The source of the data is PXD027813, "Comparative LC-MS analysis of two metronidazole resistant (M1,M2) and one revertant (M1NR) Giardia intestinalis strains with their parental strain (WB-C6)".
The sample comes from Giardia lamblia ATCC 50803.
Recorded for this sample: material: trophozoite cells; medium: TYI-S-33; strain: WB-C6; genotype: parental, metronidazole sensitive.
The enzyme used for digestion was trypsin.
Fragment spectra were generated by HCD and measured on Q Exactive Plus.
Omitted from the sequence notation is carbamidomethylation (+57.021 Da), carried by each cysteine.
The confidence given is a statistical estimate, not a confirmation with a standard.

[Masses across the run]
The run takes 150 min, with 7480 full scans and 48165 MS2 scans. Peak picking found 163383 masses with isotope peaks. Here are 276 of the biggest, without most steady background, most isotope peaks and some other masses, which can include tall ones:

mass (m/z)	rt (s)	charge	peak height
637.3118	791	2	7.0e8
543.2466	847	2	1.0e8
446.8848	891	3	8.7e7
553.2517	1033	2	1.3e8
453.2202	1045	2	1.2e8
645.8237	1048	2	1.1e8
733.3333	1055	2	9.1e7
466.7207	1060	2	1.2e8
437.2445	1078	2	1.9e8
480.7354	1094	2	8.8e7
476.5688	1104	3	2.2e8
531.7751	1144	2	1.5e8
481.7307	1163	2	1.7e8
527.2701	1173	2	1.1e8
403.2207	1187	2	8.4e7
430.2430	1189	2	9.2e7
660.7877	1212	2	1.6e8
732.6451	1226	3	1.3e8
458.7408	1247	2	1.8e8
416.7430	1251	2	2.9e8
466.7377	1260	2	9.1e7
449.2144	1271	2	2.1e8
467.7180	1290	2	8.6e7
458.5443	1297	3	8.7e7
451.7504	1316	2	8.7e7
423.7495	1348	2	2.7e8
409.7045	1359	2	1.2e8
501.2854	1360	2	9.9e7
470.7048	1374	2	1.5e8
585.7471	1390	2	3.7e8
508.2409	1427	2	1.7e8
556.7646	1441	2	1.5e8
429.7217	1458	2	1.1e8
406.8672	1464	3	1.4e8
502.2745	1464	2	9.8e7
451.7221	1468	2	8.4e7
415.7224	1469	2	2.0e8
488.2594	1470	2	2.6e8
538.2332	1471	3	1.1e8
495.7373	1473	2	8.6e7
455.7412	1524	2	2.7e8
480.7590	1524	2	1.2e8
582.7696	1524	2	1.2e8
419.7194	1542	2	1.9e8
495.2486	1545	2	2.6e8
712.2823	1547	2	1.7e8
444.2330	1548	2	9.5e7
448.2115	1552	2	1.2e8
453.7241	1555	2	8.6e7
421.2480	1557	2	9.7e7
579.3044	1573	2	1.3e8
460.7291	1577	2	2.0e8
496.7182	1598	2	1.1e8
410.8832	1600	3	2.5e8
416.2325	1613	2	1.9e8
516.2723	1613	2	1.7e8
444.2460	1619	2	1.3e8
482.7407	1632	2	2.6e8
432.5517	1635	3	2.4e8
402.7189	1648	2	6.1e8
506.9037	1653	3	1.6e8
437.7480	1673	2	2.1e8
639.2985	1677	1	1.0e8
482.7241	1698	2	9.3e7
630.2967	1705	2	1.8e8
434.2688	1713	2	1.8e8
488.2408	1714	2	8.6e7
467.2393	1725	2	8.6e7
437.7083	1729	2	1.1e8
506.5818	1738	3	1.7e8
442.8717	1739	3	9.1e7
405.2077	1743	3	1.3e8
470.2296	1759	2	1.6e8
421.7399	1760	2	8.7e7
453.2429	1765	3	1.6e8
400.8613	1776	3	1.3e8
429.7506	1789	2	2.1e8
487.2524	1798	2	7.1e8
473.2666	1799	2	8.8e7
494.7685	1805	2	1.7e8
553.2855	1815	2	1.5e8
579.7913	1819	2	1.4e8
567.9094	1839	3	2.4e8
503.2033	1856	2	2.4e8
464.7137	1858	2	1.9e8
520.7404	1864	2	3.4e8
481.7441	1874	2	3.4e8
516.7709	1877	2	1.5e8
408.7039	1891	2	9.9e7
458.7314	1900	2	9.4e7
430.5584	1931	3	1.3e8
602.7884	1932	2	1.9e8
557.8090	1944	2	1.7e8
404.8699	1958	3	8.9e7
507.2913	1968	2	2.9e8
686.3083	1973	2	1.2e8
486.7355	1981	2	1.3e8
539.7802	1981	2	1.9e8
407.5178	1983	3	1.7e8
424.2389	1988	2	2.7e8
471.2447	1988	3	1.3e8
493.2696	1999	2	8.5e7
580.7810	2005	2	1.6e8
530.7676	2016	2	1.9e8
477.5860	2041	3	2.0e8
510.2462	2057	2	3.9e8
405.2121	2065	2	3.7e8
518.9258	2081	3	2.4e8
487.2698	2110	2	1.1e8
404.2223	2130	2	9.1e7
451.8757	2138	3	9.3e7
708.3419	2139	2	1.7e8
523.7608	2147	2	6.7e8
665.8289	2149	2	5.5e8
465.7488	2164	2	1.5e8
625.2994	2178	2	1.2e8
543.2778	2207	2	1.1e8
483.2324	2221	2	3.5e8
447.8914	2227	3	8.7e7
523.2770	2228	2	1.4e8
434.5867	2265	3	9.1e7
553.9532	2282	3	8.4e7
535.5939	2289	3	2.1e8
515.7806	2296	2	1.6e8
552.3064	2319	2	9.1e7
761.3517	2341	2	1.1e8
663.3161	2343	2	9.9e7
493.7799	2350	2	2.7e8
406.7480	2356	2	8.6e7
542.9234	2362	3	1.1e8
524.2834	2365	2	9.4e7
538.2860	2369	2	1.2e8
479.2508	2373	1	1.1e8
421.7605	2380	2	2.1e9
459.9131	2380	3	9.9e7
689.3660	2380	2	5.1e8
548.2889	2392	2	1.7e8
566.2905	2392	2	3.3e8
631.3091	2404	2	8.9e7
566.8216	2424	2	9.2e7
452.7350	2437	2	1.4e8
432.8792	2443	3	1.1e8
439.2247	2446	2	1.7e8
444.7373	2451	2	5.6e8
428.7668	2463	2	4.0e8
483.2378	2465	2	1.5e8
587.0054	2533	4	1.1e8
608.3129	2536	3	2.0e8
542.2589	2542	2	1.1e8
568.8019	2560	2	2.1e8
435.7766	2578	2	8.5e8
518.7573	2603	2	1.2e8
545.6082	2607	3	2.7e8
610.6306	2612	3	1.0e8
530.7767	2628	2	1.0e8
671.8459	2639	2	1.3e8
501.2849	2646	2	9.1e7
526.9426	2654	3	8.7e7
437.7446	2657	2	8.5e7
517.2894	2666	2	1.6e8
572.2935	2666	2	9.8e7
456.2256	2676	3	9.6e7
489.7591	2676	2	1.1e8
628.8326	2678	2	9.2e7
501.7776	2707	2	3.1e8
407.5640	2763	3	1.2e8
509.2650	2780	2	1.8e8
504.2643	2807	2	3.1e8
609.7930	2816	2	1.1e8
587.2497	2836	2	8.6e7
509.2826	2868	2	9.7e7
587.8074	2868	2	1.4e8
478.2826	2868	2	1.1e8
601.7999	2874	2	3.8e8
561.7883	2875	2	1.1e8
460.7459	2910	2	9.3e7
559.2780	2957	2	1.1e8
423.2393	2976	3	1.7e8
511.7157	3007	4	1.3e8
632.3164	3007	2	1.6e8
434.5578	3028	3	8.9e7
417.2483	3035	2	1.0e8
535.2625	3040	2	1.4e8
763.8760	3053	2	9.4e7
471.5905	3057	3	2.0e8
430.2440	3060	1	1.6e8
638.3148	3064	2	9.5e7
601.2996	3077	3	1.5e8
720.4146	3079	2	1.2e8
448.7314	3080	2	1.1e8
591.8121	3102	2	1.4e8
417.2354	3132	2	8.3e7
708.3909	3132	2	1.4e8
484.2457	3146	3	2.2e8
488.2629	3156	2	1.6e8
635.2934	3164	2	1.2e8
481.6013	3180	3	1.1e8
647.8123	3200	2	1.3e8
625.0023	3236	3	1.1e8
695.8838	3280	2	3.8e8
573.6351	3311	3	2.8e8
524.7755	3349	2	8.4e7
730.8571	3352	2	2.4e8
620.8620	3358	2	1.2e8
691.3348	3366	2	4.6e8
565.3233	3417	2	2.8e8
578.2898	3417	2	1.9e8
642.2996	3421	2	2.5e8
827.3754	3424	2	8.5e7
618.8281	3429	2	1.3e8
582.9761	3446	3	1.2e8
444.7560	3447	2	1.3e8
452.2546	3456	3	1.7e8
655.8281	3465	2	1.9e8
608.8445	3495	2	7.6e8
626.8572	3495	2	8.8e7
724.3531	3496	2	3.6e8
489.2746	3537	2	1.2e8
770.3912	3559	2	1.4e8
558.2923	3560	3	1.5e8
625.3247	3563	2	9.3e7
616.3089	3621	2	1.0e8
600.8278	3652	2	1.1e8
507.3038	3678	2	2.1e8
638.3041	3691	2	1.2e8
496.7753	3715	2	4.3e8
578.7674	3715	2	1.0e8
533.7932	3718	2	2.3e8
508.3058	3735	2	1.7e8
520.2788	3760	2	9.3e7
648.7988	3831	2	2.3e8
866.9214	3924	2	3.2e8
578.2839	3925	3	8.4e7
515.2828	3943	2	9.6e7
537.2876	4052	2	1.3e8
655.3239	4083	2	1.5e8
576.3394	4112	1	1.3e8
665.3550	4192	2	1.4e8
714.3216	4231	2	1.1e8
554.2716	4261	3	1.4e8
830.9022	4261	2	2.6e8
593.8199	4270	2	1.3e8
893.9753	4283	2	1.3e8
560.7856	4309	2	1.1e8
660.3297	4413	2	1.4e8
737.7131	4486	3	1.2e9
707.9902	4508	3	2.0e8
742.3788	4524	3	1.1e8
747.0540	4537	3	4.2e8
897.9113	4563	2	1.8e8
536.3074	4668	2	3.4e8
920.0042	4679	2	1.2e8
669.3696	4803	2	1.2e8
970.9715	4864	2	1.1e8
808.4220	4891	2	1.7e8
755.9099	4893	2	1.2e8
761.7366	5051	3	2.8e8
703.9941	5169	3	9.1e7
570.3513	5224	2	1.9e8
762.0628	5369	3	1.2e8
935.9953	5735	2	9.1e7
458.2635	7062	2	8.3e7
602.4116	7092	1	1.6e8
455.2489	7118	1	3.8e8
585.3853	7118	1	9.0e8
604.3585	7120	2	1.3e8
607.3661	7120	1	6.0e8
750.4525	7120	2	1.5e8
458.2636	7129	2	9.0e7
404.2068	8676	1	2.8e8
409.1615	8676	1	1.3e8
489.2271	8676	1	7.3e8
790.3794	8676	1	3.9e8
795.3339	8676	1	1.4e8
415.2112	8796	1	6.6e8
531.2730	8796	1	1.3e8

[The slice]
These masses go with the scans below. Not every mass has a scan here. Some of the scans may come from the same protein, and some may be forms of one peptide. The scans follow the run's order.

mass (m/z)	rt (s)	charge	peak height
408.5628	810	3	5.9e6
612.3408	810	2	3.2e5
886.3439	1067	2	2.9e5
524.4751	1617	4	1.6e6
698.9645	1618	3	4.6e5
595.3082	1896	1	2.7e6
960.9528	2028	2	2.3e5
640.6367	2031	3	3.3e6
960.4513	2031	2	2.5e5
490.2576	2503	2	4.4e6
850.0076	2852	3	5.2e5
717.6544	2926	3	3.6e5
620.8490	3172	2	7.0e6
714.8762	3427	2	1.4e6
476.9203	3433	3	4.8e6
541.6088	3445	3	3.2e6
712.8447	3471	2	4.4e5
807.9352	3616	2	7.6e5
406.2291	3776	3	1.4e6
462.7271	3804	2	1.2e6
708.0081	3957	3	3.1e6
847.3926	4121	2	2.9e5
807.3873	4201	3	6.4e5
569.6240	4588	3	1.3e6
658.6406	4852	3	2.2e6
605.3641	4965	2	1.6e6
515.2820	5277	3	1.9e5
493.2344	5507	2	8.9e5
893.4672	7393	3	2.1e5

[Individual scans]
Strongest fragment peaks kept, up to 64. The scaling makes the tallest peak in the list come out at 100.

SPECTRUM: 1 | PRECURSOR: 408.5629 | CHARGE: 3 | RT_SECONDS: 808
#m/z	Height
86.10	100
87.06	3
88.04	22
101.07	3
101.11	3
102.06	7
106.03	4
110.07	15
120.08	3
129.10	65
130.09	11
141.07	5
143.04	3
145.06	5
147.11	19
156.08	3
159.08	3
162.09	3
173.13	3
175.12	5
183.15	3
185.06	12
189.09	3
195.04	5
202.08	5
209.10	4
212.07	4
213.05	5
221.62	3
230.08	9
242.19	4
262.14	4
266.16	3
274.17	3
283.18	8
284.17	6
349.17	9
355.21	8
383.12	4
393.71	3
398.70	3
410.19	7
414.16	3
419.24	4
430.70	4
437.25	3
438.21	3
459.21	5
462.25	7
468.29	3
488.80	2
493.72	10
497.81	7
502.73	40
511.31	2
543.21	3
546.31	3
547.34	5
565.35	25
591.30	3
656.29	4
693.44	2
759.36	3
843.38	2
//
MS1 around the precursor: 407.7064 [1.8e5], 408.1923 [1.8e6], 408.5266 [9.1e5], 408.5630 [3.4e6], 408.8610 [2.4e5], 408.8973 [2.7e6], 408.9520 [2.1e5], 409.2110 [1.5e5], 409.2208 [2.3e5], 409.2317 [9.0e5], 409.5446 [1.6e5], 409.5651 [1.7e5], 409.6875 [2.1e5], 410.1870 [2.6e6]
Identified fragments: y1 at 147.11; y2 at 284.17; y3 at 355.21; y4 at 468.29; y5 at 565.35; y5²⁺ at 283.18; y6 at 693.44; y9²⁺ at 497.81; b2 at 230.08; y1-H2O at 129.10; y1-NH3 at 130.09; y2-H2O at 266.16; y9-H2O²⁺ at 488.80; y10-NH3²⁺ at 546.31; b2-H2O at 212.07; b2-NH3 at 213.05; a1 at 88.04; a2 at 202.08; internal-ST at 189.09; internal-AH at 209.10; internal-LK at 242.19; internal-PIAH at 419.24; imm. L/I at 86.10; imm. N at 87.06; imm. K at 101.11; imm. H at 110.07
Candidate sequences:
1. DNSTLKPIAHK 0.99
Source protein: non-specific serine/threonine protein kinase (GL50803_0014742, A8B2S4)

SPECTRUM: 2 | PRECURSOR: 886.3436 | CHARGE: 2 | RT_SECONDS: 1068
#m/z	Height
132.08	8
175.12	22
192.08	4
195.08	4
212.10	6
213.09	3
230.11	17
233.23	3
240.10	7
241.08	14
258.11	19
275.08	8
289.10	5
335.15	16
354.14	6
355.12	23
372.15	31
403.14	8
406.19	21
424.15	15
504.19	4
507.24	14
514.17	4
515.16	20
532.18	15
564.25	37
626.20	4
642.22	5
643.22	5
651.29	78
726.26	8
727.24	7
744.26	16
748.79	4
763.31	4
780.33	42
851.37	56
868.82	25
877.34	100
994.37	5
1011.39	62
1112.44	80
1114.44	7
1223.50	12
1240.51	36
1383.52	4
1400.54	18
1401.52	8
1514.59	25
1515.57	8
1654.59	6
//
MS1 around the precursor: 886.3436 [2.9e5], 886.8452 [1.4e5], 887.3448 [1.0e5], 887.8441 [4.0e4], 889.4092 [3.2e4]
Identified fragments: y1 at 175.12; y2 at 335.15; y3 at 406.19; y4 at 507.24; y5 at 564.25; y6 at 651.29; y7 at 780.33; y8 at 851.37; y9 at 1011.39; y10 at 1112.44; y11 at 1240.51; y12 at 1400.54; y13 at 1514.59; b2 at 258.11; b3 at 372.15; b4 at 532.18; y7-NH3 at 763.31; y9-NH3 at 994.37; y12-NH3 at 1383.52; y13-H2O²⁺ at 748.79; b2-H2O at 240.10; b2-NH3 at 241.08; b3-H2O at 354.14; b3-NH3 at 355.12; b4-H2O at 514.17; b4-NH3 at 515.16; b6-NH3 at 744.26; a2 at 230.11; a4 at 504.19; precursor-H2O²⁺ at 877.34; internal-NC at 275.08; internal-CQ at 289.10; internal-NCQ at 403.14
Candidate sequences:
1. QENCQTCAESGTACR 0.99
Source protein: High cysteine membrane protein Group 6 (GL50803_0041942, A0A644F4D3)

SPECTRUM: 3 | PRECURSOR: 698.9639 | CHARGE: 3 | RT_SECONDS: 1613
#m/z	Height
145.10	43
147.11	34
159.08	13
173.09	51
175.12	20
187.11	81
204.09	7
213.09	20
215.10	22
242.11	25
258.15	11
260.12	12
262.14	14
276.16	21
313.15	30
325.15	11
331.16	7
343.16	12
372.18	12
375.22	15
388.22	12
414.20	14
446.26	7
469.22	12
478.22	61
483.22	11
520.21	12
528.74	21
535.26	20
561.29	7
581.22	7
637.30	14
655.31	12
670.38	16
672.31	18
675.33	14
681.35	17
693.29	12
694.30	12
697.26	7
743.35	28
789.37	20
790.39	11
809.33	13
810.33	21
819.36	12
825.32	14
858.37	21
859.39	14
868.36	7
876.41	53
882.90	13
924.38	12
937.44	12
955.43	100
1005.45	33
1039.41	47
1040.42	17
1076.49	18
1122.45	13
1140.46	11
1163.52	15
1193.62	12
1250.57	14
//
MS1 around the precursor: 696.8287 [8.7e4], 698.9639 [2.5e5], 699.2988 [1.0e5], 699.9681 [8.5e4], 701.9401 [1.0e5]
Identified fragments: y1 at 147.11; y2 at 262.14; y3 at 375.22; y4 at 535.26; y5 at 672.31; y6 at 743.35; y6²⁺ at 372.18; y7 at 858.37; y8 at 955.43; y8²⁺ at 478.22; y9²⁺ at 528.74; y14²⁺ at 819.36; b2 at 215.10; b3 at 343.16; b7 at 810.33; b8 at 924.38; b9 at 1039.41; b9²⁺ at 520.21; b10 at 1140.46; y8-H2O²⁺ at 469.22; y15-NH3²⁺ at 868.36; b3-H2O at 325.15; b10-H2O at 1122.45; a2 at 187.11; precursor-NH3³⁺ at 693.29; internal-PD at 213.09; internal-PDAHC at 581.22; internal-PDAHCI at 694.30
Candidate sequences:
1. DVQDHNTNDTPDAHCIDK 0.99
Source protein: Uncharacterized protein (GL50803_00102022, A8B9J0)

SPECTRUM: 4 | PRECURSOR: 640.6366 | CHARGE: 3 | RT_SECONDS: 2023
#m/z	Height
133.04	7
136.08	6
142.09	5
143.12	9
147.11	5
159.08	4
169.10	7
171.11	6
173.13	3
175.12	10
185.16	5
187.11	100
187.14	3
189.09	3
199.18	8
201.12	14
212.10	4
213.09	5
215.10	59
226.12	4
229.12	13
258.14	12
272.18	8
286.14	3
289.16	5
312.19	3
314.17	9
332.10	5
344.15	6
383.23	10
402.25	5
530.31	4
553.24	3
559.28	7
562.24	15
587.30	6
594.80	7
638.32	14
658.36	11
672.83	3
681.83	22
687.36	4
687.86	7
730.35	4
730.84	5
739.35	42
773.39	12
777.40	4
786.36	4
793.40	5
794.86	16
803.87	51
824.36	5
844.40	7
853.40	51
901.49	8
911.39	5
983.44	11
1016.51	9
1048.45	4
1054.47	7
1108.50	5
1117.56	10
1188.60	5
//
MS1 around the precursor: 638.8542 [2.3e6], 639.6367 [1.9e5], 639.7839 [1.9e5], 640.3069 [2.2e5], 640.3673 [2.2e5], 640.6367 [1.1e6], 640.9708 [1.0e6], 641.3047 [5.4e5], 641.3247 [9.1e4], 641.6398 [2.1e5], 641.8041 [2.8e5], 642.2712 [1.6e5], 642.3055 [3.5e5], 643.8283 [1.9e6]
Identified fragments: y1 at 175.12; y2 at 289.16; y3 at 402.25; y4 at 530.31; y5 at 658.36; y6 at 773.39; y7 at 901.49; y8 at 1016.51; y9 at 1117.56; y9²⁺ at 559.28; y10 at 1188.60; y10²⁺ at 594.80; y11²⁺ at 638.32; y12²⁺ at 681.83; y13²⁺ at 739.35; y14²⁺ at 803.87; y15²⁺ at 853.40; b2 at 215.10; b3 at 314.17; y12-H2O²⁺ at 672.83; y13-H2O²⁺ at 730.35; y13-NH3²⁺ at 730.84; y14-H2O²⁺ at 794.86; y15-H2O²⁺ at 844.40; a2 at 187.11; internal-SA at 159.08; internal-VE-CO at 201.12; internal-VE at 229.12; internal-VED at 344.15
Candidate sequences:
1. DVVEDSSATDKDQQLNR 0.99
Source protein: Ankyrin repeat protein 1 (GL50803_0014872, A8B7P9)

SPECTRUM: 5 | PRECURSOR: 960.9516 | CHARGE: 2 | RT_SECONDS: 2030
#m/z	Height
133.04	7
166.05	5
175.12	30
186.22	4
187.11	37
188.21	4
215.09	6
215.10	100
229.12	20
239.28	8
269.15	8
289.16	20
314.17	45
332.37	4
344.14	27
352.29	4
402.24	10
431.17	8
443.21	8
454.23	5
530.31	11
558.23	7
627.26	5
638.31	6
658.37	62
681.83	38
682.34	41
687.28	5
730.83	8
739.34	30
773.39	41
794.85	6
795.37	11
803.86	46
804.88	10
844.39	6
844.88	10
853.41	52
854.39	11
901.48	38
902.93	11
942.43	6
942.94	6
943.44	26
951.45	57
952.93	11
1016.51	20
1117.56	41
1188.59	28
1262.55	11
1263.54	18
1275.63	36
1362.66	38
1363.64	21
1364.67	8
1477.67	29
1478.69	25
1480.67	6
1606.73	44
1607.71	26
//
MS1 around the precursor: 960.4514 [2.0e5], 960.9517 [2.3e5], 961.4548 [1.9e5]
Identified fragments: y1 at 175.12; y2 at 289.16; y3 at 402.24; y4 at 530.31; y5 at 658.37; y6 at 773.39; y7 at 901.48; y8 at 1016.51; y9 at 1117.56; y10 at 1188.59; y11 at 1275.63; y11²⁺ at 638.31; y12 at 1362.66; y12²⁺ at 681.83; y13 at 1477.67; y13²⁺ at 739.34; y14 at 1606.73; y14²⁺ at 803.86; y15²⁺ at 853.41; y16²⁺ at 902.93; b2 at 215.10; b3 at 314.17; b4 at 443.21; b5 at 558.23; b12 at 1262.55; y13-NH3²⁺ at 730.83; y14-H2O²⁺ at 794.85; y14-NH3²⁺ at 795.37; y15-H2O²⁺ at 844.39; y15-NH3²⁺ at 844.88; b6-H2O at 627.26; b13-NH3²⁺ at 687.28; a2 at 187.11; precursor-H2O²⁺ at 951.45; internal-VE at 229.12; internal-VED at 344.14; internal-VEDS at 431.17; y12²⁺+i at 682.34; b12+i at 1263.54
Candidate sequences:
1. DVVEDSSATDKDQQLNR isolated at M+1 0.99
Source protein: Ankyrin repeat protein 1 (GL50803_0014872, A8B7P9)

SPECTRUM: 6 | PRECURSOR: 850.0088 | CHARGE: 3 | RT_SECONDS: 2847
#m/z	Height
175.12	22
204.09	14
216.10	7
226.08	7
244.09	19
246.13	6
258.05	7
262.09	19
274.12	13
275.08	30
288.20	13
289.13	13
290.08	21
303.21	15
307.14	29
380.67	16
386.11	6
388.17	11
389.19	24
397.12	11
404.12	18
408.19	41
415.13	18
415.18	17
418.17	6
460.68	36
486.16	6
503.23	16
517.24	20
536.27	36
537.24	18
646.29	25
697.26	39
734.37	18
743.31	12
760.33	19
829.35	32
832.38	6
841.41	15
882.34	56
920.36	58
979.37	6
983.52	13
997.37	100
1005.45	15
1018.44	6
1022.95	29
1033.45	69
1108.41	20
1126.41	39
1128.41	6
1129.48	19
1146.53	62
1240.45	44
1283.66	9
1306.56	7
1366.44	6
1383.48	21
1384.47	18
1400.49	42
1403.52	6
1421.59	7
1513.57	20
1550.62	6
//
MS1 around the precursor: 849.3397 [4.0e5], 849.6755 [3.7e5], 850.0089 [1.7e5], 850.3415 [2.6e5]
Identified fragments: no ion series assigned
Candidate sequences: unidentified

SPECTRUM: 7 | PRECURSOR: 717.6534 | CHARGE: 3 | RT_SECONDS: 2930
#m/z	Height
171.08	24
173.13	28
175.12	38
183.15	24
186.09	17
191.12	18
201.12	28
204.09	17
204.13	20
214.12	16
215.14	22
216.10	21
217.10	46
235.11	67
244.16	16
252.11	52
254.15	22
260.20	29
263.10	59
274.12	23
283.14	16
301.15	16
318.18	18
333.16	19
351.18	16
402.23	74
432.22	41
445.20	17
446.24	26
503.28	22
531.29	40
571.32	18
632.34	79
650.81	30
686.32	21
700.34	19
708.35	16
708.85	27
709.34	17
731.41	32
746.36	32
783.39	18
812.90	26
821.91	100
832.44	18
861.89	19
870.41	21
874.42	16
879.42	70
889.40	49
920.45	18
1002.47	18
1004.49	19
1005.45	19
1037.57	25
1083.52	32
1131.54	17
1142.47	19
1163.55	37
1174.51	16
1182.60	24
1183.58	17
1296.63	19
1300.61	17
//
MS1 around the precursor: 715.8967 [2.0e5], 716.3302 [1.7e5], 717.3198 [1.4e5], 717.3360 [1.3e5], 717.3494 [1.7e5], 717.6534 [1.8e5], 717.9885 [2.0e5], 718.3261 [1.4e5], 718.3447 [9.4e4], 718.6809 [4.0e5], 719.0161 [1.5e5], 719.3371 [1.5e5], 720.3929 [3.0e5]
Identified fragments: y2 at 204.13; y4 at 402.23; y5 at 503.28; y7 at 746.36; y8 at 874.42; y9 at 1002.47; y10 at 1131.54; b2 at 274.12
Candidate sequences:
1. LCAGEWSSQEQQDQTPTGK isolated at M+1 0.90
Source protein: Ankyrin repeat protein 1 (GL50803_0014872, A8B7P9)

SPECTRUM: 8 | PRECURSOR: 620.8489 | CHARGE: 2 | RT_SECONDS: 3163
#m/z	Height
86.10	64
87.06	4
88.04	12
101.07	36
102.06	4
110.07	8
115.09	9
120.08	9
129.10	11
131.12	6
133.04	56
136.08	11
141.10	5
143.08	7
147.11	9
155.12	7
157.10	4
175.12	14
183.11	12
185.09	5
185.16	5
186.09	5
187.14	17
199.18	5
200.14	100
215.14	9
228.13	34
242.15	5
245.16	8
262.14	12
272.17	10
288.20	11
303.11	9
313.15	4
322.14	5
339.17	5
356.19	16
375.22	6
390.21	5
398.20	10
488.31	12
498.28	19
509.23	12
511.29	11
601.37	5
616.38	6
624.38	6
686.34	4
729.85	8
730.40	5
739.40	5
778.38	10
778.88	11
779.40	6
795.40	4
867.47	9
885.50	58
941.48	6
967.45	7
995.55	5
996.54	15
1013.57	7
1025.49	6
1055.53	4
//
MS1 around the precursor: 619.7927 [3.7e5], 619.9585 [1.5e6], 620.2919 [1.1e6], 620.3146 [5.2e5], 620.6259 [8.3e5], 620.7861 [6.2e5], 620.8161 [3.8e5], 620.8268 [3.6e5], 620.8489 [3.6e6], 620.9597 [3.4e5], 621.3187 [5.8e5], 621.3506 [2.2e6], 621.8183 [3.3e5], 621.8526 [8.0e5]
Identified fragments: y1 at 147.11; y2 at 262.14; y3 at 375.22; y4 at 488.31; y8 at 885.50; y9 at 1013.57; b2 at 228.13; b3 at 356.19; y1-H2O at 129.10; y9-H2O at 995.55; y9-NH3 at 996.54; y9-H2O²⁺ at 498.28; b3-NH3 at 339.17; a1 at 87.06; a2 at 200.14; internal-PS-CO at 157.10; internal-PS at 185.09; internal-IQ at 242.15; internal-QPS at 313.15; internal-PSNV at 398.20; internal-PSNVL at 511.29; internal-PSNVLI at 624.38; imm. L/I at 86.10; imm. D at 88.04; imm. Q at 101.07
Candidate sequences:
1. NIQPSNVLIDK 0.99
Source protein: non-specific serine/threonine protein kinase (GL50803_0014742, A8B2S4)

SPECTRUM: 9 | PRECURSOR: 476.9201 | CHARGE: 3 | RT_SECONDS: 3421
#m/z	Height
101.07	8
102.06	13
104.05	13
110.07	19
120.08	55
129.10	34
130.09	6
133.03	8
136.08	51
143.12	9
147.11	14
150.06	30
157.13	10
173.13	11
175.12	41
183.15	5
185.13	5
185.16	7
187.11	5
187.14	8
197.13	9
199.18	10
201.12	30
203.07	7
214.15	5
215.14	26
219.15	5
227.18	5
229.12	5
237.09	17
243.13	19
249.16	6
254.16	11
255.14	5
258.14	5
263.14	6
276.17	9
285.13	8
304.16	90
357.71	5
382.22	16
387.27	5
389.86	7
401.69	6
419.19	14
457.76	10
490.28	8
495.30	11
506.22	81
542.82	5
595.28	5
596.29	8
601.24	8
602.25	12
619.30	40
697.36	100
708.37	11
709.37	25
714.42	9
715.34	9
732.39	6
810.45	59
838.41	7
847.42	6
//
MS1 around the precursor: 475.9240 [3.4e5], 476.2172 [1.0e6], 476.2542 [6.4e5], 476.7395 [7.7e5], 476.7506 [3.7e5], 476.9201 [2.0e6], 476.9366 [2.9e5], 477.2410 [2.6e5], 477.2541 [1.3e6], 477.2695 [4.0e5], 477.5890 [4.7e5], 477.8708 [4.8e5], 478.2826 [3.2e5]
Identified fragments: y1 at 175.12; y2 at 304.16; y3 at 419.19; y4 at 506.22; y5 at 619.30; y6 at 732.39; y7 at 847.42; b2 at 254.16; b3 at 382.22; b4 at 495.30; b6 at 697.36; b7 at 810.45; internal-IS-CO at 173.13; internal-LL-CO at 199.18; internal-IS at 201.12; internal-SD at 203.07; internal-LL at 227.18; internal-DL at 229.12; imm. Q at 101.07; imm. E at 102.06
Candidate sequences:
1. RPQISDLLSDER 0.99
Source protein: non-specific serine/threonine protein kinase (GL50803_0014742, A8B2S4)

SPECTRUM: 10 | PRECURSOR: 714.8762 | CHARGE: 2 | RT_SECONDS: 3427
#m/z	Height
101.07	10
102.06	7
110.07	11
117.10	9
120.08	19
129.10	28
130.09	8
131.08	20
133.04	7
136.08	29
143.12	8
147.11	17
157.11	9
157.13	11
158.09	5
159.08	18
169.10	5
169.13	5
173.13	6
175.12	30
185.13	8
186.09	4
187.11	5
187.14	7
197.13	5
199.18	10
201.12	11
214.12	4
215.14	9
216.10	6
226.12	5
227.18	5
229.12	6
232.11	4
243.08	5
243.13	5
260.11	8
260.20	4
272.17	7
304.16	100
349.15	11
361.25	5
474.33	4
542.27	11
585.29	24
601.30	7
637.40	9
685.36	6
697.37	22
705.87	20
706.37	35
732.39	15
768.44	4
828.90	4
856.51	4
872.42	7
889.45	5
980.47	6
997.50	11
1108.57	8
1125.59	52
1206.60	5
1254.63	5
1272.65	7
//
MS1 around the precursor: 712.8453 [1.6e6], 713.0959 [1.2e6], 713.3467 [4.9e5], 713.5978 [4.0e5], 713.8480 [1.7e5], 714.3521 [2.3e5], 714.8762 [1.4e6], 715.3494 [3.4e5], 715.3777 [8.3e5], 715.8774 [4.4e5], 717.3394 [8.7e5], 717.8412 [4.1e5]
Same neutral mass as scan 9, at another charge and at about the same time. The peaks in common include scan 9's b6, y1, y2 and y6.
Identified fragments: y1 at 175.12; y2 at 304.16; y6 at 732.39; y11 at 1272.65; b6 at 697.37; b10 at 1125.59; b11 at 1254.63; y1-H2O at 157.11; y1-NH3 at 158.09; y5-H2O at 601.30; b10-NH3 at 1108.57; precursor-H2O²⁺ at 705.87; precursor-NH3²⁺ at 706.37; imm. Q at 101.07; imm. E at 102.06
Candidate sequences:
1. RPQISDLLSDER 0.90
Source protein: non-specific serine/threonine protein kinase (GL50803_0014742, A8B2S4)

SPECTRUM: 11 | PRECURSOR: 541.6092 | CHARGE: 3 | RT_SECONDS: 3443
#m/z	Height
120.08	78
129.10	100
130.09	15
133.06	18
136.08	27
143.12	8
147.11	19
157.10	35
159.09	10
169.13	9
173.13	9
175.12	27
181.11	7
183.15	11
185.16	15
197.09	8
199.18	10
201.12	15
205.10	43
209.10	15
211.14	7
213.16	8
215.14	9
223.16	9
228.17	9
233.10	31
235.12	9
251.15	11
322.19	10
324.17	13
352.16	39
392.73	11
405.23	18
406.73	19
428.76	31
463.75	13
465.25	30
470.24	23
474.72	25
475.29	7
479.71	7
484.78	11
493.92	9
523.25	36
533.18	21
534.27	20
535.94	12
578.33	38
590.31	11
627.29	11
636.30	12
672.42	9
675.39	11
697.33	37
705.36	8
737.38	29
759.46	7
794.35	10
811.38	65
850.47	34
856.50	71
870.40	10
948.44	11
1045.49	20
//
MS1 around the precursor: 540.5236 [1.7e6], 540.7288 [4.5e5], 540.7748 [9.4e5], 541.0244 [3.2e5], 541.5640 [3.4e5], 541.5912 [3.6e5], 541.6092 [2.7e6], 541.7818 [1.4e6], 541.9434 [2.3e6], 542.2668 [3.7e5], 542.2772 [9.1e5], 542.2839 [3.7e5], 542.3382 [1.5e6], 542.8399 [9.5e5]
Identified fragments: y1 at 175.12; y3 at 405.23; y4 at 534.27; y5 at 697.33; y6 at 811.38; y7 at 948.44; y7²⁺ at 474.72; y8 at 1045.49; y8²⁺ at 523.25; y11³⁺ at 470.24; y12³⁺ at 493.92; b3 at 352.16; b4 at 465.25; b5 at 578.33; b6 at 675.39; b7²⁺ at 406.73; b8²⁺ at 463.75; y6-NH3 at 794.35; b2-H2O at 197.09; a3 at 324.17; precursor-NH3³⁺ at 535.94; internal-AHI at 322.19; imm. Y at 136.08
Candidate sequences:
1. [Acetyl]-TAHILPHNYEMVR 0.99
Source protein: non-specific serine/threonine protein kinase (GL50803_0014742, A8B2S4)

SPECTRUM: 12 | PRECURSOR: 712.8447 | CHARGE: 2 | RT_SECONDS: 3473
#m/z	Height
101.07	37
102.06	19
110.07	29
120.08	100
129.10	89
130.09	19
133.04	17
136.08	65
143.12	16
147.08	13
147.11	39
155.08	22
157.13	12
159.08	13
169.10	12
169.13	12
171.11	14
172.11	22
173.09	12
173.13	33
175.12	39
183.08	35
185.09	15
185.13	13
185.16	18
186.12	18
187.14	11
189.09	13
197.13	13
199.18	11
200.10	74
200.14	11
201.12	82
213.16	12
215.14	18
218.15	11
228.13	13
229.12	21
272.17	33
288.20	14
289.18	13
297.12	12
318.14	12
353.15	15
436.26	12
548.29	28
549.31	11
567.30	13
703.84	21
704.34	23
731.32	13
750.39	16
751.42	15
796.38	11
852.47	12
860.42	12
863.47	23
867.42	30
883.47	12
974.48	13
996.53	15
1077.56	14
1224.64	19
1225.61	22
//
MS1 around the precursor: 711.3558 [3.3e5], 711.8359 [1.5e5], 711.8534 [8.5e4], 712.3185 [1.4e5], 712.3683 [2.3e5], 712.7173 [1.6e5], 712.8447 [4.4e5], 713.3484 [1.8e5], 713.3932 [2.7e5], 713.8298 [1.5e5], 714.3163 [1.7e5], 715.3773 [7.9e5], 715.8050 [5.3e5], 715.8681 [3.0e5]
Identified fragments: y1 at 147.11; y2 at 218.15; y3 at 289.18; y4 at 436.26; y5 at 567.30; y7 at 751.42; y8 at 852.47; y10 at 996.53; b2 at 200.10; y1-H2O at 129.10; y1-NH3 at 130.09; y2-H2O at 200.14; y2-NH3 at 201.12; b2-NH3 at 183.08; b3-NH3 at 297.12; a1 at 101.07; a2 at 172.11; precursor-H2O²⁺ at 703.84; precursor-NH3²⁺ at 704.34; imm. F at 120.08
Candidate sequences:
1. QANDGSTALMFAAK 0.99
Source protein: Ankyrin repeat protein 1 (GL50803_0014872, A8B7P9)

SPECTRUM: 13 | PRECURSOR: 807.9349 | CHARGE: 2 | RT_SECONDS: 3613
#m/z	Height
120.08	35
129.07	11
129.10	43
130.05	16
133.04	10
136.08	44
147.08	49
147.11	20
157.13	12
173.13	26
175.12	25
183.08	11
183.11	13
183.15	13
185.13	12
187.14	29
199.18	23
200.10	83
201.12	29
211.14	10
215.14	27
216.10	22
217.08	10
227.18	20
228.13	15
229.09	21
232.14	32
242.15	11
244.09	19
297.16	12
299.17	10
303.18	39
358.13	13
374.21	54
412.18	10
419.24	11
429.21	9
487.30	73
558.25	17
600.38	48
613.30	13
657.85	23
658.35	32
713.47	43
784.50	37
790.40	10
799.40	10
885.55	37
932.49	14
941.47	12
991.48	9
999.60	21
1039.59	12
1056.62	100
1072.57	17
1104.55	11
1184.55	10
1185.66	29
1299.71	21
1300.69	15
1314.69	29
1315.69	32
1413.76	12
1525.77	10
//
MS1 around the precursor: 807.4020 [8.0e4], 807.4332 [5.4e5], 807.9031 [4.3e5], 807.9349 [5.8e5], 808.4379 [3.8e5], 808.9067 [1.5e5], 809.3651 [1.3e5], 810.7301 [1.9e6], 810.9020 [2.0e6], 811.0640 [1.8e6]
Identified fragments: y1 at 175.12; y2 at 232.14; y3 at 303.18; y4 at 374.21; y5 at 487.30; y6 at 600.38; y7 at 713.47; y8 at 784.50; y9 at 885.55; y10 at 999.60; y11 at 1056.62; y12 at 1185.66; y13 at 1299.71; y14 at 1413.76; b2 at 201.12; b4 at 429.21; b5 at 558.25; y11-NH3 at 1039.59; b2-H2O at 183.11; b3-H2O at 297.16; b4-NH3 at 412.18; a2 at 173.13; internal-AG at 129.07; internal-AL-CO at 157.13; internal-AL at 185.13; internal-LI-CO at 199.18; internal-AAG at 200.10; internal-TN at 216.10; internal-LI at 227.18; internal-NN at 229.09; internal-NE at 244.09; internal-NNE at 358.13
Candidate sequences:
1. VTNNEGNTALILAAGR isolated at M+1 0.99
Source protein: Ankyrin repeat protein 1 (GL50803_0014872, A8B7P9)

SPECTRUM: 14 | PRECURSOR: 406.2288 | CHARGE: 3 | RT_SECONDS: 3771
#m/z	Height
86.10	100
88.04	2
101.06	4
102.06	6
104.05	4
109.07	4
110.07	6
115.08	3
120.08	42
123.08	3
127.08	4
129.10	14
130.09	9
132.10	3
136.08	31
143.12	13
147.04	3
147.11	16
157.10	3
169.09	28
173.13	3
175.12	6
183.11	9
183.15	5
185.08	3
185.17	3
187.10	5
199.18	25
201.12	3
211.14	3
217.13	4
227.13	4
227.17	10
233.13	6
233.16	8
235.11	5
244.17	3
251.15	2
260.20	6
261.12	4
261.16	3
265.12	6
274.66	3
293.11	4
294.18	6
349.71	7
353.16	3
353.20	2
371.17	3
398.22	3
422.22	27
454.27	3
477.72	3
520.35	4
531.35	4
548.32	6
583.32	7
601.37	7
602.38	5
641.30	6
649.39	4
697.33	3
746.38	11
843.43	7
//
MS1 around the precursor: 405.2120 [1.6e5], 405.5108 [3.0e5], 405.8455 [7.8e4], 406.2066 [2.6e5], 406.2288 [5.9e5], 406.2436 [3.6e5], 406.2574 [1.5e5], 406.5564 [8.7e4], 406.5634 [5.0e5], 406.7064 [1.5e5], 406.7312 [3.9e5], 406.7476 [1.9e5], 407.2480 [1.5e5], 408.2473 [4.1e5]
Identified fragments: y1 at 147.11; y2 at 260.20; y4 at 454.27; y5 at 583.32; y6 at 746.38; y7 at 843.43; y7²⁺ at 422.22; b2 at 227.17; y1-H2O at 129.10; y1-NH3 at 130.09; a2 at 199.18; internal-PY-CO at 233.13; internal-LF-CO at 233.16; internal-HL at 251.15; internal-PY at 261.12; internal-LF at 261.16; internal-YE-CO at 265.12; internal-YE at 293.11; imm. L/I at 86.10; imm. E at 102.06; imm. H at 110.07; imm. F at 120.08; imm. Y at 136.08
Candidate sequences:
1. LLFPYEGHLK 0.99
Source protein: Ankyrin repeat protein 1 (GL50803_0014872, A8B7P9)

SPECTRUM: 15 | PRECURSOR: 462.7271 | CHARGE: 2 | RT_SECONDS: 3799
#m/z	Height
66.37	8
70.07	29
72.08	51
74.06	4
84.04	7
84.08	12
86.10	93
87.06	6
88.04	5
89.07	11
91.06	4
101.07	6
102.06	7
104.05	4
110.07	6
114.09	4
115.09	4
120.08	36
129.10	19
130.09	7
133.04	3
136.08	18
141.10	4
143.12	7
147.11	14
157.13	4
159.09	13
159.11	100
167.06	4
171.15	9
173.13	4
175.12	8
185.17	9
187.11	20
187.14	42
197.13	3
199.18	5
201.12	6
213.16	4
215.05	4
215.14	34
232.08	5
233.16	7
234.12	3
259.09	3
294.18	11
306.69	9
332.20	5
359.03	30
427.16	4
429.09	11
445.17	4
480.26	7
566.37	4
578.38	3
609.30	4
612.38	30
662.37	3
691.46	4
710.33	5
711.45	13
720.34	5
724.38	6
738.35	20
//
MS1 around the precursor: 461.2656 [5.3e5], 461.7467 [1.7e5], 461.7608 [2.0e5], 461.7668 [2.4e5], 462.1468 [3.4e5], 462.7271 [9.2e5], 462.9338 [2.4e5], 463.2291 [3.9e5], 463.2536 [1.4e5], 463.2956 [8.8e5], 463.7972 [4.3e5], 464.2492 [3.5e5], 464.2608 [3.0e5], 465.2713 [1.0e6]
Identified fragments: y1 at 147.11; y2 at 294.18; y3 at 480.26; y4 at 609.30; y5 at 738.35; b2 at 187.11; y1-H2O at 129.10; y1-NH3 at 130.09; y5-H2O at 720.34; a2 at 159.11; internal-EEW-H2O at 427.16; internal-EEW at 445.17; imm. V at 72.08; imm. E-H2O at 84.04; imm. K-NH3 at 84.08; imm. E at 102.06; imm. F at 120.08; imm. W at 159.09
Candidate sequences:
1. SVEEWFK 0.99
Source protein: Ankyrin repeat protein 1 (GL50803_0014872, A8B7P9)

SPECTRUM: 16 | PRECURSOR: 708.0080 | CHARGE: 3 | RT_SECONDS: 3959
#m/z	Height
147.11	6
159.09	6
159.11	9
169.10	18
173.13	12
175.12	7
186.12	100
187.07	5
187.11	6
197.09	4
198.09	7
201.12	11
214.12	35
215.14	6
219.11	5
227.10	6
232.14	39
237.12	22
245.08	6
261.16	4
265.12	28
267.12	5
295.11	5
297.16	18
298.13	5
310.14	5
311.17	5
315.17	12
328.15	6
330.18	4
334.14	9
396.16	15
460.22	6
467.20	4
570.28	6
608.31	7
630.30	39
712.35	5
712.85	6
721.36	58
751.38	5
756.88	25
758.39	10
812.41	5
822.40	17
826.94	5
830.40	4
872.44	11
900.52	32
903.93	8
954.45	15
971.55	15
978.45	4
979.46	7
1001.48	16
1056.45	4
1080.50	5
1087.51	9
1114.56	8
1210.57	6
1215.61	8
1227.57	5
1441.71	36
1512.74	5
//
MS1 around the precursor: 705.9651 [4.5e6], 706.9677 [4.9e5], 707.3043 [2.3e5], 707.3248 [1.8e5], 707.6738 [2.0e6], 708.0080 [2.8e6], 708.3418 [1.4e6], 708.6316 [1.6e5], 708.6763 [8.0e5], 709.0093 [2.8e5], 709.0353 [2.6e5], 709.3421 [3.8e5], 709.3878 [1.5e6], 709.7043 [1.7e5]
Identified fragments: y1 at 175.12; y2 at 232.14; y5 at 630.30; y6 at 758.39; y7 at 872.44; y8 at 1001.48; y9 at 1114.56; y10 at 1215.61; y10²⁺ at 608.31; y12 at 1441.71; y12²⁺ at 721.36; y13 at 1512.74; y13²⁺ at 756.88; y14²⁺ at 822.40; y15²⁺ at 903.93; y16²⁺ at 954.45; b2 at 214.12; b3 at 315.17; y12-H2O²⁺ at 712.35; y12-NH3²⁺ at 712.85; b2-NH3 at 197.09; b3-H2O at 297.16; b4-H2O at 460.22; a2 at 186.12; internal-AP at 169.10; internal-VT-CO at 173.13; internal-VT at 201.12; internal-TI at 215.14; internal-PE at 227.10; internal-TY-CO at 237.12; internal-TY at 265.12; internal-YM-CO at 267.12; internal-YM at 295.11; internal-PET-H2O at 310.14; internal-PET at 328.15; internal-TYM at 396.16; internal-TYMA at 467.20; internal-PETIE at 570.28; imm. W at 159.09
Candidate sequences:
1. NVTYMAPETIENKPWDGR isolated at M+1 0.99
Source protein: non-specific serine/threonine protein kinase (GL50803_0014742, A8B2S4)

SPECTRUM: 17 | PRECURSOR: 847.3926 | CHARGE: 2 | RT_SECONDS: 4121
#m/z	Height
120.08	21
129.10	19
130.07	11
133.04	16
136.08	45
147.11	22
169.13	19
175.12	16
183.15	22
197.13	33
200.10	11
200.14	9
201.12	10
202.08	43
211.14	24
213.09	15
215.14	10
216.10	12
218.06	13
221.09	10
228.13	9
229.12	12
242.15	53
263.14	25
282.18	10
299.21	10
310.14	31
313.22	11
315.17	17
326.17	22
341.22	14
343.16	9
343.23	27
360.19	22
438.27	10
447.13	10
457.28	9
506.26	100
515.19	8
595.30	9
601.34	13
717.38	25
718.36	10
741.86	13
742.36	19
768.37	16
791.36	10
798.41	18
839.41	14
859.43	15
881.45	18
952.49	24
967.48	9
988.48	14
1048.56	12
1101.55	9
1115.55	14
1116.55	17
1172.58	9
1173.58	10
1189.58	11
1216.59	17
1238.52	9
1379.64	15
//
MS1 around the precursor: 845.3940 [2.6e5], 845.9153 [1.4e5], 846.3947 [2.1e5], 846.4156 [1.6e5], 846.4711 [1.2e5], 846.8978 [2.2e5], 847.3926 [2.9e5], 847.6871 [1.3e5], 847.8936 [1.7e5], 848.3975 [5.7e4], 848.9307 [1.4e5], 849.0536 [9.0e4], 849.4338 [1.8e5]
Identified fragments: y1 at 147.11; y3 at 343.23; y4 at 457.28; b2 at 211.14; b3 at 326.17; y1-H2O at 129.10; y13-H3PO4²⁺ at 741.86; a2 at 183.15; precursor-H3PO4²⁺ at 798.41; imm. Y at 136.08; y13-H3PO4²⁺+i at 742.36
Candidate sequences:
1. IPDIQNES[Phospho]PYNPVK 0.70
Source protein: Ankyrin repeat protein 1 (GL50803_0014872, A8B7P9), if the peptide is right

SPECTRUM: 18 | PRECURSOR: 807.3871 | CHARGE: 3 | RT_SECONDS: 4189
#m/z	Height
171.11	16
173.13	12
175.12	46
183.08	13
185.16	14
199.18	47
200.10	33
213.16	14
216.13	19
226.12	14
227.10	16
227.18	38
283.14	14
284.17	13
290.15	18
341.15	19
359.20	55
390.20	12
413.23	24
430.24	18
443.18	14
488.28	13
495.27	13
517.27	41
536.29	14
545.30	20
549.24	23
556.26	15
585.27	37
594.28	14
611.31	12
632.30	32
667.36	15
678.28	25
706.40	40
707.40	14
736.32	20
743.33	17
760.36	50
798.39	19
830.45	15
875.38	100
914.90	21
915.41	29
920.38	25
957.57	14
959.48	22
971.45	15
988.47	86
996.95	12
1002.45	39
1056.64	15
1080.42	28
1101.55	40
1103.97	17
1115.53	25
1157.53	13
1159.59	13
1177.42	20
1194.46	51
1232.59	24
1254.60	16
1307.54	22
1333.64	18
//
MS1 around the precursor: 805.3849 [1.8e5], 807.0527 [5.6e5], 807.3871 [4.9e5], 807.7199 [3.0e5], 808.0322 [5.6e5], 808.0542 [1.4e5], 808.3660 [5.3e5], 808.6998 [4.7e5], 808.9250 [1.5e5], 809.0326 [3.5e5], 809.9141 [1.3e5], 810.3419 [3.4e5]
Identified fragments: y2 at 284.17; y3²⁺ at 200.10; y9 at 1157.53; y15²⁺ at 914.90; b2 at 227.18; a2 at 199.18; y15²⁺+i at 915.41
Candidate sequences:
1. LLAQYPENPAYCQDEILDHK isolated at M+3 0.35
Source protein: Ankyrin repeat protein 1 (GL50803_0014872, A8B7P9), if the peptide is right

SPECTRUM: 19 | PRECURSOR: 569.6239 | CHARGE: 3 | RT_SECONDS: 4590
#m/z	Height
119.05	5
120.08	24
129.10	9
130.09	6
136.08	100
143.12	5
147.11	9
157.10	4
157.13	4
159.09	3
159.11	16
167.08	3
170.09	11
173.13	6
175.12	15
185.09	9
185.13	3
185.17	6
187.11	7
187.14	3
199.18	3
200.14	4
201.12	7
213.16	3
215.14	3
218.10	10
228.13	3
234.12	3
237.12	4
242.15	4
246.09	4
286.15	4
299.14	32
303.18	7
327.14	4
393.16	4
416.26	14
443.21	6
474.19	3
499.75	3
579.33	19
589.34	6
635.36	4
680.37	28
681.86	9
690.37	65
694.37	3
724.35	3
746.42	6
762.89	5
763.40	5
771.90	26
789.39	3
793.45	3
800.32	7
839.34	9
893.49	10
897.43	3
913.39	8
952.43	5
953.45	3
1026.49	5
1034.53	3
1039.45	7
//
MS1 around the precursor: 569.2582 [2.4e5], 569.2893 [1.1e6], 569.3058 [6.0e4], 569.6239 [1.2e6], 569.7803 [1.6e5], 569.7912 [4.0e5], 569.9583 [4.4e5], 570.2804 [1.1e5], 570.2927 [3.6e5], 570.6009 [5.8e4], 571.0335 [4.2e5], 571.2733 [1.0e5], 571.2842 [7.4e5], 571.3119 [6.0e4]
Identified fragments: y1 at 175.12; y2 at 303.18; y3 at 416.26; y4 at 579.33; y5 at 680.37; y6 at 793.45; y9²⁺ at 589.34; y11²⁺ at 690.37; y12²⁺ at 771.90; b2 at 327.14; b6 at 800.32; b8 at 1026.49; y2-NH3 at 286.15; y12-H2O²⁺ at 762.89; a2 at 299.14; internal-LT-CO at 187.14; internal-LT at 215.14; internal-IQ at 242.15; internal-SDRD at 474.19; imm. Y at 136.08; y12-H2O²⁺+i at 763.40
Candidate sequences:
1. YYSDRDLLTYIQR isolated at M+1 0.99
Source protein: non-specific serine/threonine protein kinase (GL50803_0014742, A8B2S4)

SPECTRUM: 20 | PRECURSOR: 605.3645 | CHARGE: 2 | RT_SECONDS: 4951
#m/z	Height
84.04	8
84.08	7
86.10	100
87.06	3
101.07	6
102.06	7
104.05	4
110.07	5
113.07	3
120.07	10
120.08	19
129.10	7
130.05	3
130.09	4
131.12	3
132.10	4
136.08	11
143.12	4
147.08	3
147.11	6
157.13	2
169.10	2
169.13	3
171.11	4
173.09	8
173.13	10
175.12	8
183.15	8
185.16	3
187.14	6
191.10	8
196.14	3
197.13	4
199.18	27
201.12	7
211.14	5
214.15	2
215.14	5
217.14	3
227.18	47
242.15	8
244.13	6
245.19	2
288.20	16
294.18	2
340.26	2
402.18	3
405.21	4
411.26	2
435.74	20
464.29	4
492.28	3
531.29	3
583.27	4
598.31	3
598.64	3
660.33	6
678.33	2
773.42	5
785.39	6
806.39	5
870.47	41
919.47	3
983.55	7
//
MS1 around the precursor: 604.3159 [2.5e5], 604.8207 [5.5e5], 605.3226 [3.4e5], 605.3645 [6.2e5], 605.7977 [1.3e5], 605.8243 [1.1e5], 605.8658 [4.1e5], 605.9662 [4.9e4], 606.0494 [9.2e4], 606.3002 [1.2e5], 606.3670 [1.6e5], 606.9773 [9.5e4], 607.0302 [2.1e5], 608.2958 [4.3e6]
Identified fragments: y1 at 175.12; y2 at 288.20; y4 at 531.29; y5 at 660.33; y6 at 773.42; y7 at 870.47; y7²⁺ at 435.74; y8 at 983.55; y8²⁺ at 492.28; b2 at 227.18; b3 at 340.26; a2 at 199.18; internal-LP-CO at 183.15; internal-LP at 211.14; internal-PLEQD at 583.27; imm. E-H2O at 84.04; imm. L/I at 86.10; imm. Q at 101.07; imm. E at 102.06
Candidate sequences:
1. ILLPLEQDLR 0.99
Source protein: Ankyrin repeat protein 1 (GL50803_0014872, A8B7P9)

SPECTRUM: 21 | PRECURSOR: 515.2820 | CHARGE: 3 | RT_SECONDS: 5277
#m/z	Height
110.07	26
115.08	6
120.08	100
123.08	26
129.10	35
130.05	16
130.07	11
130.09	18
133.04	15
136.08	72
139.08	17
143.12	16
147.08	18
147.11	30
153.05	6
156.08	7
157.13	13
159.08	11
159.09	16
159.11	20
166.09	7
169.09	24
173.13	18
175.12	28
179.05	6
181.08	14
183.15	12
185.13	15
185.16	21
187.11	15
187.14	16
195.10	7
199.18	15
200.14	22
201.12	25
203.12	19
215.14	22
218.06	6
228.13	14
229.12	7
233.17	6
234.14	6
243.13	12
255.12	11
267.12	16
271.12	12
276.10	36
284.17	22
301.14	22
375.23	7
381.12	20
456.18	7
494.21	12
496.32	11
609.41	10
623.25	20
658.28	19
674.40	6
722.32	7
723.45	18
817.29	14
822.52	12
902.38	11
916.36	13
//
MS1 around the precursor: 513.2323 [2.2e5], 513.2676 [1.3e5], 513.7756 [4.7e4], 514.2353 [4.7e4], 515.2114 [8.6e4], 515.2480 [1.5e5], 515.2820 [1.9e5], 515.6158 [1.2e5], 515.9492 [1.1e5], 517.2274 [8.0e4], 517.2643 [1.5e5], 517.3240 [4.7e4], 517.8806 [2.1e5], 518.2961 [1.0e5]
Identified fragments: y1 at 147.11; y2 at 284.17; y4 at 496.32; y5 at 609.41; y6 at 723.45; y7 at 822.52; b2 at 218.06; b3 at 381.12; b4 at 494.21; b5 at 623.25; b6 at 722.32; y1-H2O at 129.10; y1-NH3 at 130.09; a1 at 133.04; imm. H at 110.07; imm. Y at 136.08
Candidate sequences:
1. CGYIEVVNLLVHK 0.99
Source protein: Ankyrin repeat protein 1 (GL50803_0014872, A8B7P9)

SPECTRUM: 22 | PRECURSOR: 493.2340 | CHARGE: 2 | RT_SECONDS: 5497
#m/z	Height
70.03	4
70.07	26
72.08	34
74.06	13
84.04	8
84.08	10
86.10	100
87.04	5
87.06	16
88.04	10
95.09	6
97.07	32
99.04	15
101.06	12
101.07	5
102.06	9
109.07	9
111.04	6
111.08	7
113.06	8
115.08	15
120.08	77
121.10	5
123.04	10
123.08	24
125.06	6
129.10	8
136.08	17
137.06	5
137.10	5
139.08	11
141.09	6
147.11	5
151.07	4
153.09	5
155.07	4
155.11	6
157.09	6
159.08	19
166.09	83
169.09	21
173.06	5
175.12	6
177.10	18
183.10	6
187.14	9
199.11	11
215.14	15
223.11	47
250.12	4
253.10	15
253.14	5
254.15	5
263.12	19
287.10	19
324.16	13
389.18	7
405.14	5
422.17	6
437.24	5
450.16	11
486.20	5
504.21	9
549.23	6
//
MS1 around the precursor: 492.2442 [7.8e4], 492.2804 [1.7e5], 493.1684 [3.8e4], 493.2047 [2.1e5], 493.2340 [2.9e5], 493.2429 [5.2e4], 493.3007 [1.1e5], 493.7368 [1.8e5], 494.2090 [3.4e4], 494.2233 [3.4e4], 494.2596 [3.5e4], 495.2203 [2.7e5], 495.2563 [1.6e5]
Identified fragments: y1 at 166.09; y2 at 223.11; y3 at 324.16; y4 at 437.24; b2 at 173.06; b3 at 287.10; b4 at 450.16; b5 at 549.23; a1 at 88.04; a4 at 422.17; internal-TG at 159.08; internal-LT-CO at 187.14; internal-LT at 215.14; imm. V at 72.08; imm. T at 74.06; imm. L/I at 86.10; imm. N at 87.06; imm. F at 120.08; imm. Y at 136.08
Candidate sequences:
1. DGNYVLTGF 0.99
Source protein: non-specific serine/threonine protein kinase (GL50803_0014742, A8B2S4)

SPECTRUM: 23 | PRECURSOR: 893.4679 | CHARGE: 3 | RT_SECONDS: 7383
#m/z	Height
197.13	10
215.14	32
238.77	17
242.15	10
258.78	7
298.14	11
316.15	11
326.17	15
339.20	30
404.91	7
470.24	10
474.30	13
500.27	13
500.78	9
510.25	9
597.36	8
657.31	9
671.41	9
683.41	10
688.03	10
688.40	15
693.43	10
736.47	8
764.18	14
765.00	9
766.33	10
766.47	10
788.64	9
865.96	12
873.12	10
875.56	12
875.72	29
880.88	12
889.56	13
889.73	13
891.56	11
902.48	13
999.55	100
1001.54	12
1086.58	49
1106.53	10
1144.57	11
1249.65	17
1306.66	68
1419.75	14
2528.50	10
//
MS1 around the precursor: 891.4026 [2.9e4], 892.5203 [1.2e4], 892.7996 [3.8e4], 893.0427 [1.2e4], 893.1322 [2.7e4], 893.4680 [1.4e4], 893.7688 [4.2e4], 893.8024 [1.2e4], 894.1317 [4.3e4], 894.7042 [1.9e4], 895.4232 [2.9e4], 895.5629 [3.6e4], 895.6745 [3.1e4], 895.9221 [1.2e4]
Identified fragments: y4 at 474.30; y6 at 688.40; y8 at 902.48; y9 at 999.55; y9²⁺ at 500.27; y10 at 1086.58; y11 at 1249.65; y12 at 1306.66; y13 at 1419.75; y18²⁺ at 1001.54; b10 at 1144.57; b3-H2O at 326.17; b6-H2O at 657.31; a2 at 215.14; internal-LQ at 242.15; internal-PLQ at 339.20
Candidate sequences:
1. EITTTEMPLQLLGYSPDVVDLVSR isolated at M+2 0.90
Source protein: non-specific serine/threonine protein kinase (GL50803_0014742, A8B2S4)

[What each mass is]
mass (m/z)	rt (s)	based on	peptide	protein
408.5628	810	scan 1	DNSTLKPIAHK	non-specific serine/threonine protein kinase (A8B2S4)
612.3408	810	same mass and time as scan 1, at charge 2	DNSTLKPIAHK	non-specific serine/threonine protein kinase (A8B2S4)
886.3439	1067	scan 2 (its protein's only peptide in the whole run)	QENCQTCAESGTACR	High cysteine membrane protein Group 6 (A0A644F4D3) (rests on one peptide)
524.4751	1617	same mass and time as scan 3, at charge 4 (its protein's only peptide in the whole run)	DVQDHNTNDTPDAHCIDK	Uncharacterized protein (A8B9J0) (rests on one peptide)
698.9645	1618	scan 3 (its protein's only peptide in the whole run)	DVQDHNTNDTPDAHCIDK	Uncharacterized protein (A8B9J0) (rests on one peptide)
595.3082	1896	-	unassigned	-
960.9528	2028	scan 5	DVVEDSSATDKDQQLNR isolated at M+1	Ankyrin repeat protein 1 (A8B7P9)
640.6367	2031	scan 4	DVVEDSSATDKDQQLNR	Ankyrin repeat protein 1 (A8B7P9)
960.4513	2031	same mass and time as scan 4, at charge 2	DVVEDSSATDKDQQLNR	Ankyrin repeat protein 1 (A8B7P9)
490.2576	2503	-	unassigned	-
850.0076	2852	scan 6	unassigned	-
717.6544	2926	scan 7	LCAGEWSSQEQQDQTPTGK isolated at M+1	Ankyrin repeat protein 1 (A8B7P9)
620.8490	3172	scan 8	NIQPSNVLIDK	non-specific serine/threonine protein kinase (A8B2S4)
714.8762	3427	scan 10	RPQISDLLSDER	non-specific serine/threonine protein kinase (A8B2S4)
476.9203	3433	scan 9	RPQISDLLSDER	non-specific serine/threonine protein kinase (A8B2S4)
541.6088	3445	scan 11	[Acetyl]-TAHILPHNYEMVR	non-specific serine/threonine protein kinase (A8B2S4)
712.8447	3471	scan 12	QANDGSTALMFAAK	Ankyrin repeat protein 1 (A8B7P9)
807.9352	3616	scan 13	VTNNEGNTALILAAGR isolated at M+1	Ankyrin repeat protein 1 (A8B7P9)
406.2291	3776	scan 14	LLFPYEGHLK	Ankyrin repeat protein 1 (A8B7P9)
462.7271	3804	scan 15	SVEEWFK	Ankyrin repeat protein 1 (A8B7P9)
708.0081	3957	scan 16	NVTYMAPETIENKPWDGR isolated at M+1	non-specific serine/threonine protein kinase (A8B2S4)
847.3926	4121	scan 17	IPDIQNES[Phospho]PYNPVK (uncertain)	Ankyrin repeat protein 1 (A8B7P9), if the peptide is right
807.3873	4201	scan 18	LLAQYPENPAYCQDEILDHK isolated at M+3 (only a guess)	Ankyrin repeat protein 1 (A8B7P9), if the peptide is right
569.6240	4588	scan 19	YYSDRDLLTYIQR isolated at M+1	non-specific serine/threonine protein kinase (A8B2S4)
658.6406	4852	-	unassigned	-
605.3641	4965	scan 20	ILLPLEQDLR	Ankyrin repeat protein 1 (A8B7P9)
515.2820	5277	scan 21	CGYIEVVNLLVHK	Ankyrin repeat protein 1 (A8B7P9)
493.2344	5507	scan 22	DGNYVLTGF	non-specific serine/threonine protein kinase (A8B2S4)
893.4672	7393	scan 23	EITTTEMPLQLLGYSPDVVDLVSR isolated at M+2	non-specific serine/threonine protein kinase (A8B2S4)

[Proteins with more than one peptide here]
- Scans 1, 8, 9, 10, 11, 16, 19, 22 and 23: 8 peptides of non-specific serine/threonine protein kinase (GL50803_0014742, A8B2S4). These scans cover residues 2-14, 90-102, 136-166, 191-208, 239-262 and 271-282 of its 287 residues.
- Scans 4, 5, 7, 12, 13, 14, 15, 20 and 21: 8 peptides of Ankyrin repeat protein 1 (GL50803_0014872, A8B7P9). These scans cover residues 5-11, 31-46, 85-94, 714-730, 862-880, 904-917, 1166-1178 and 1205-1214 of its 1251 residues. Scans 17 and 18 may belong here too.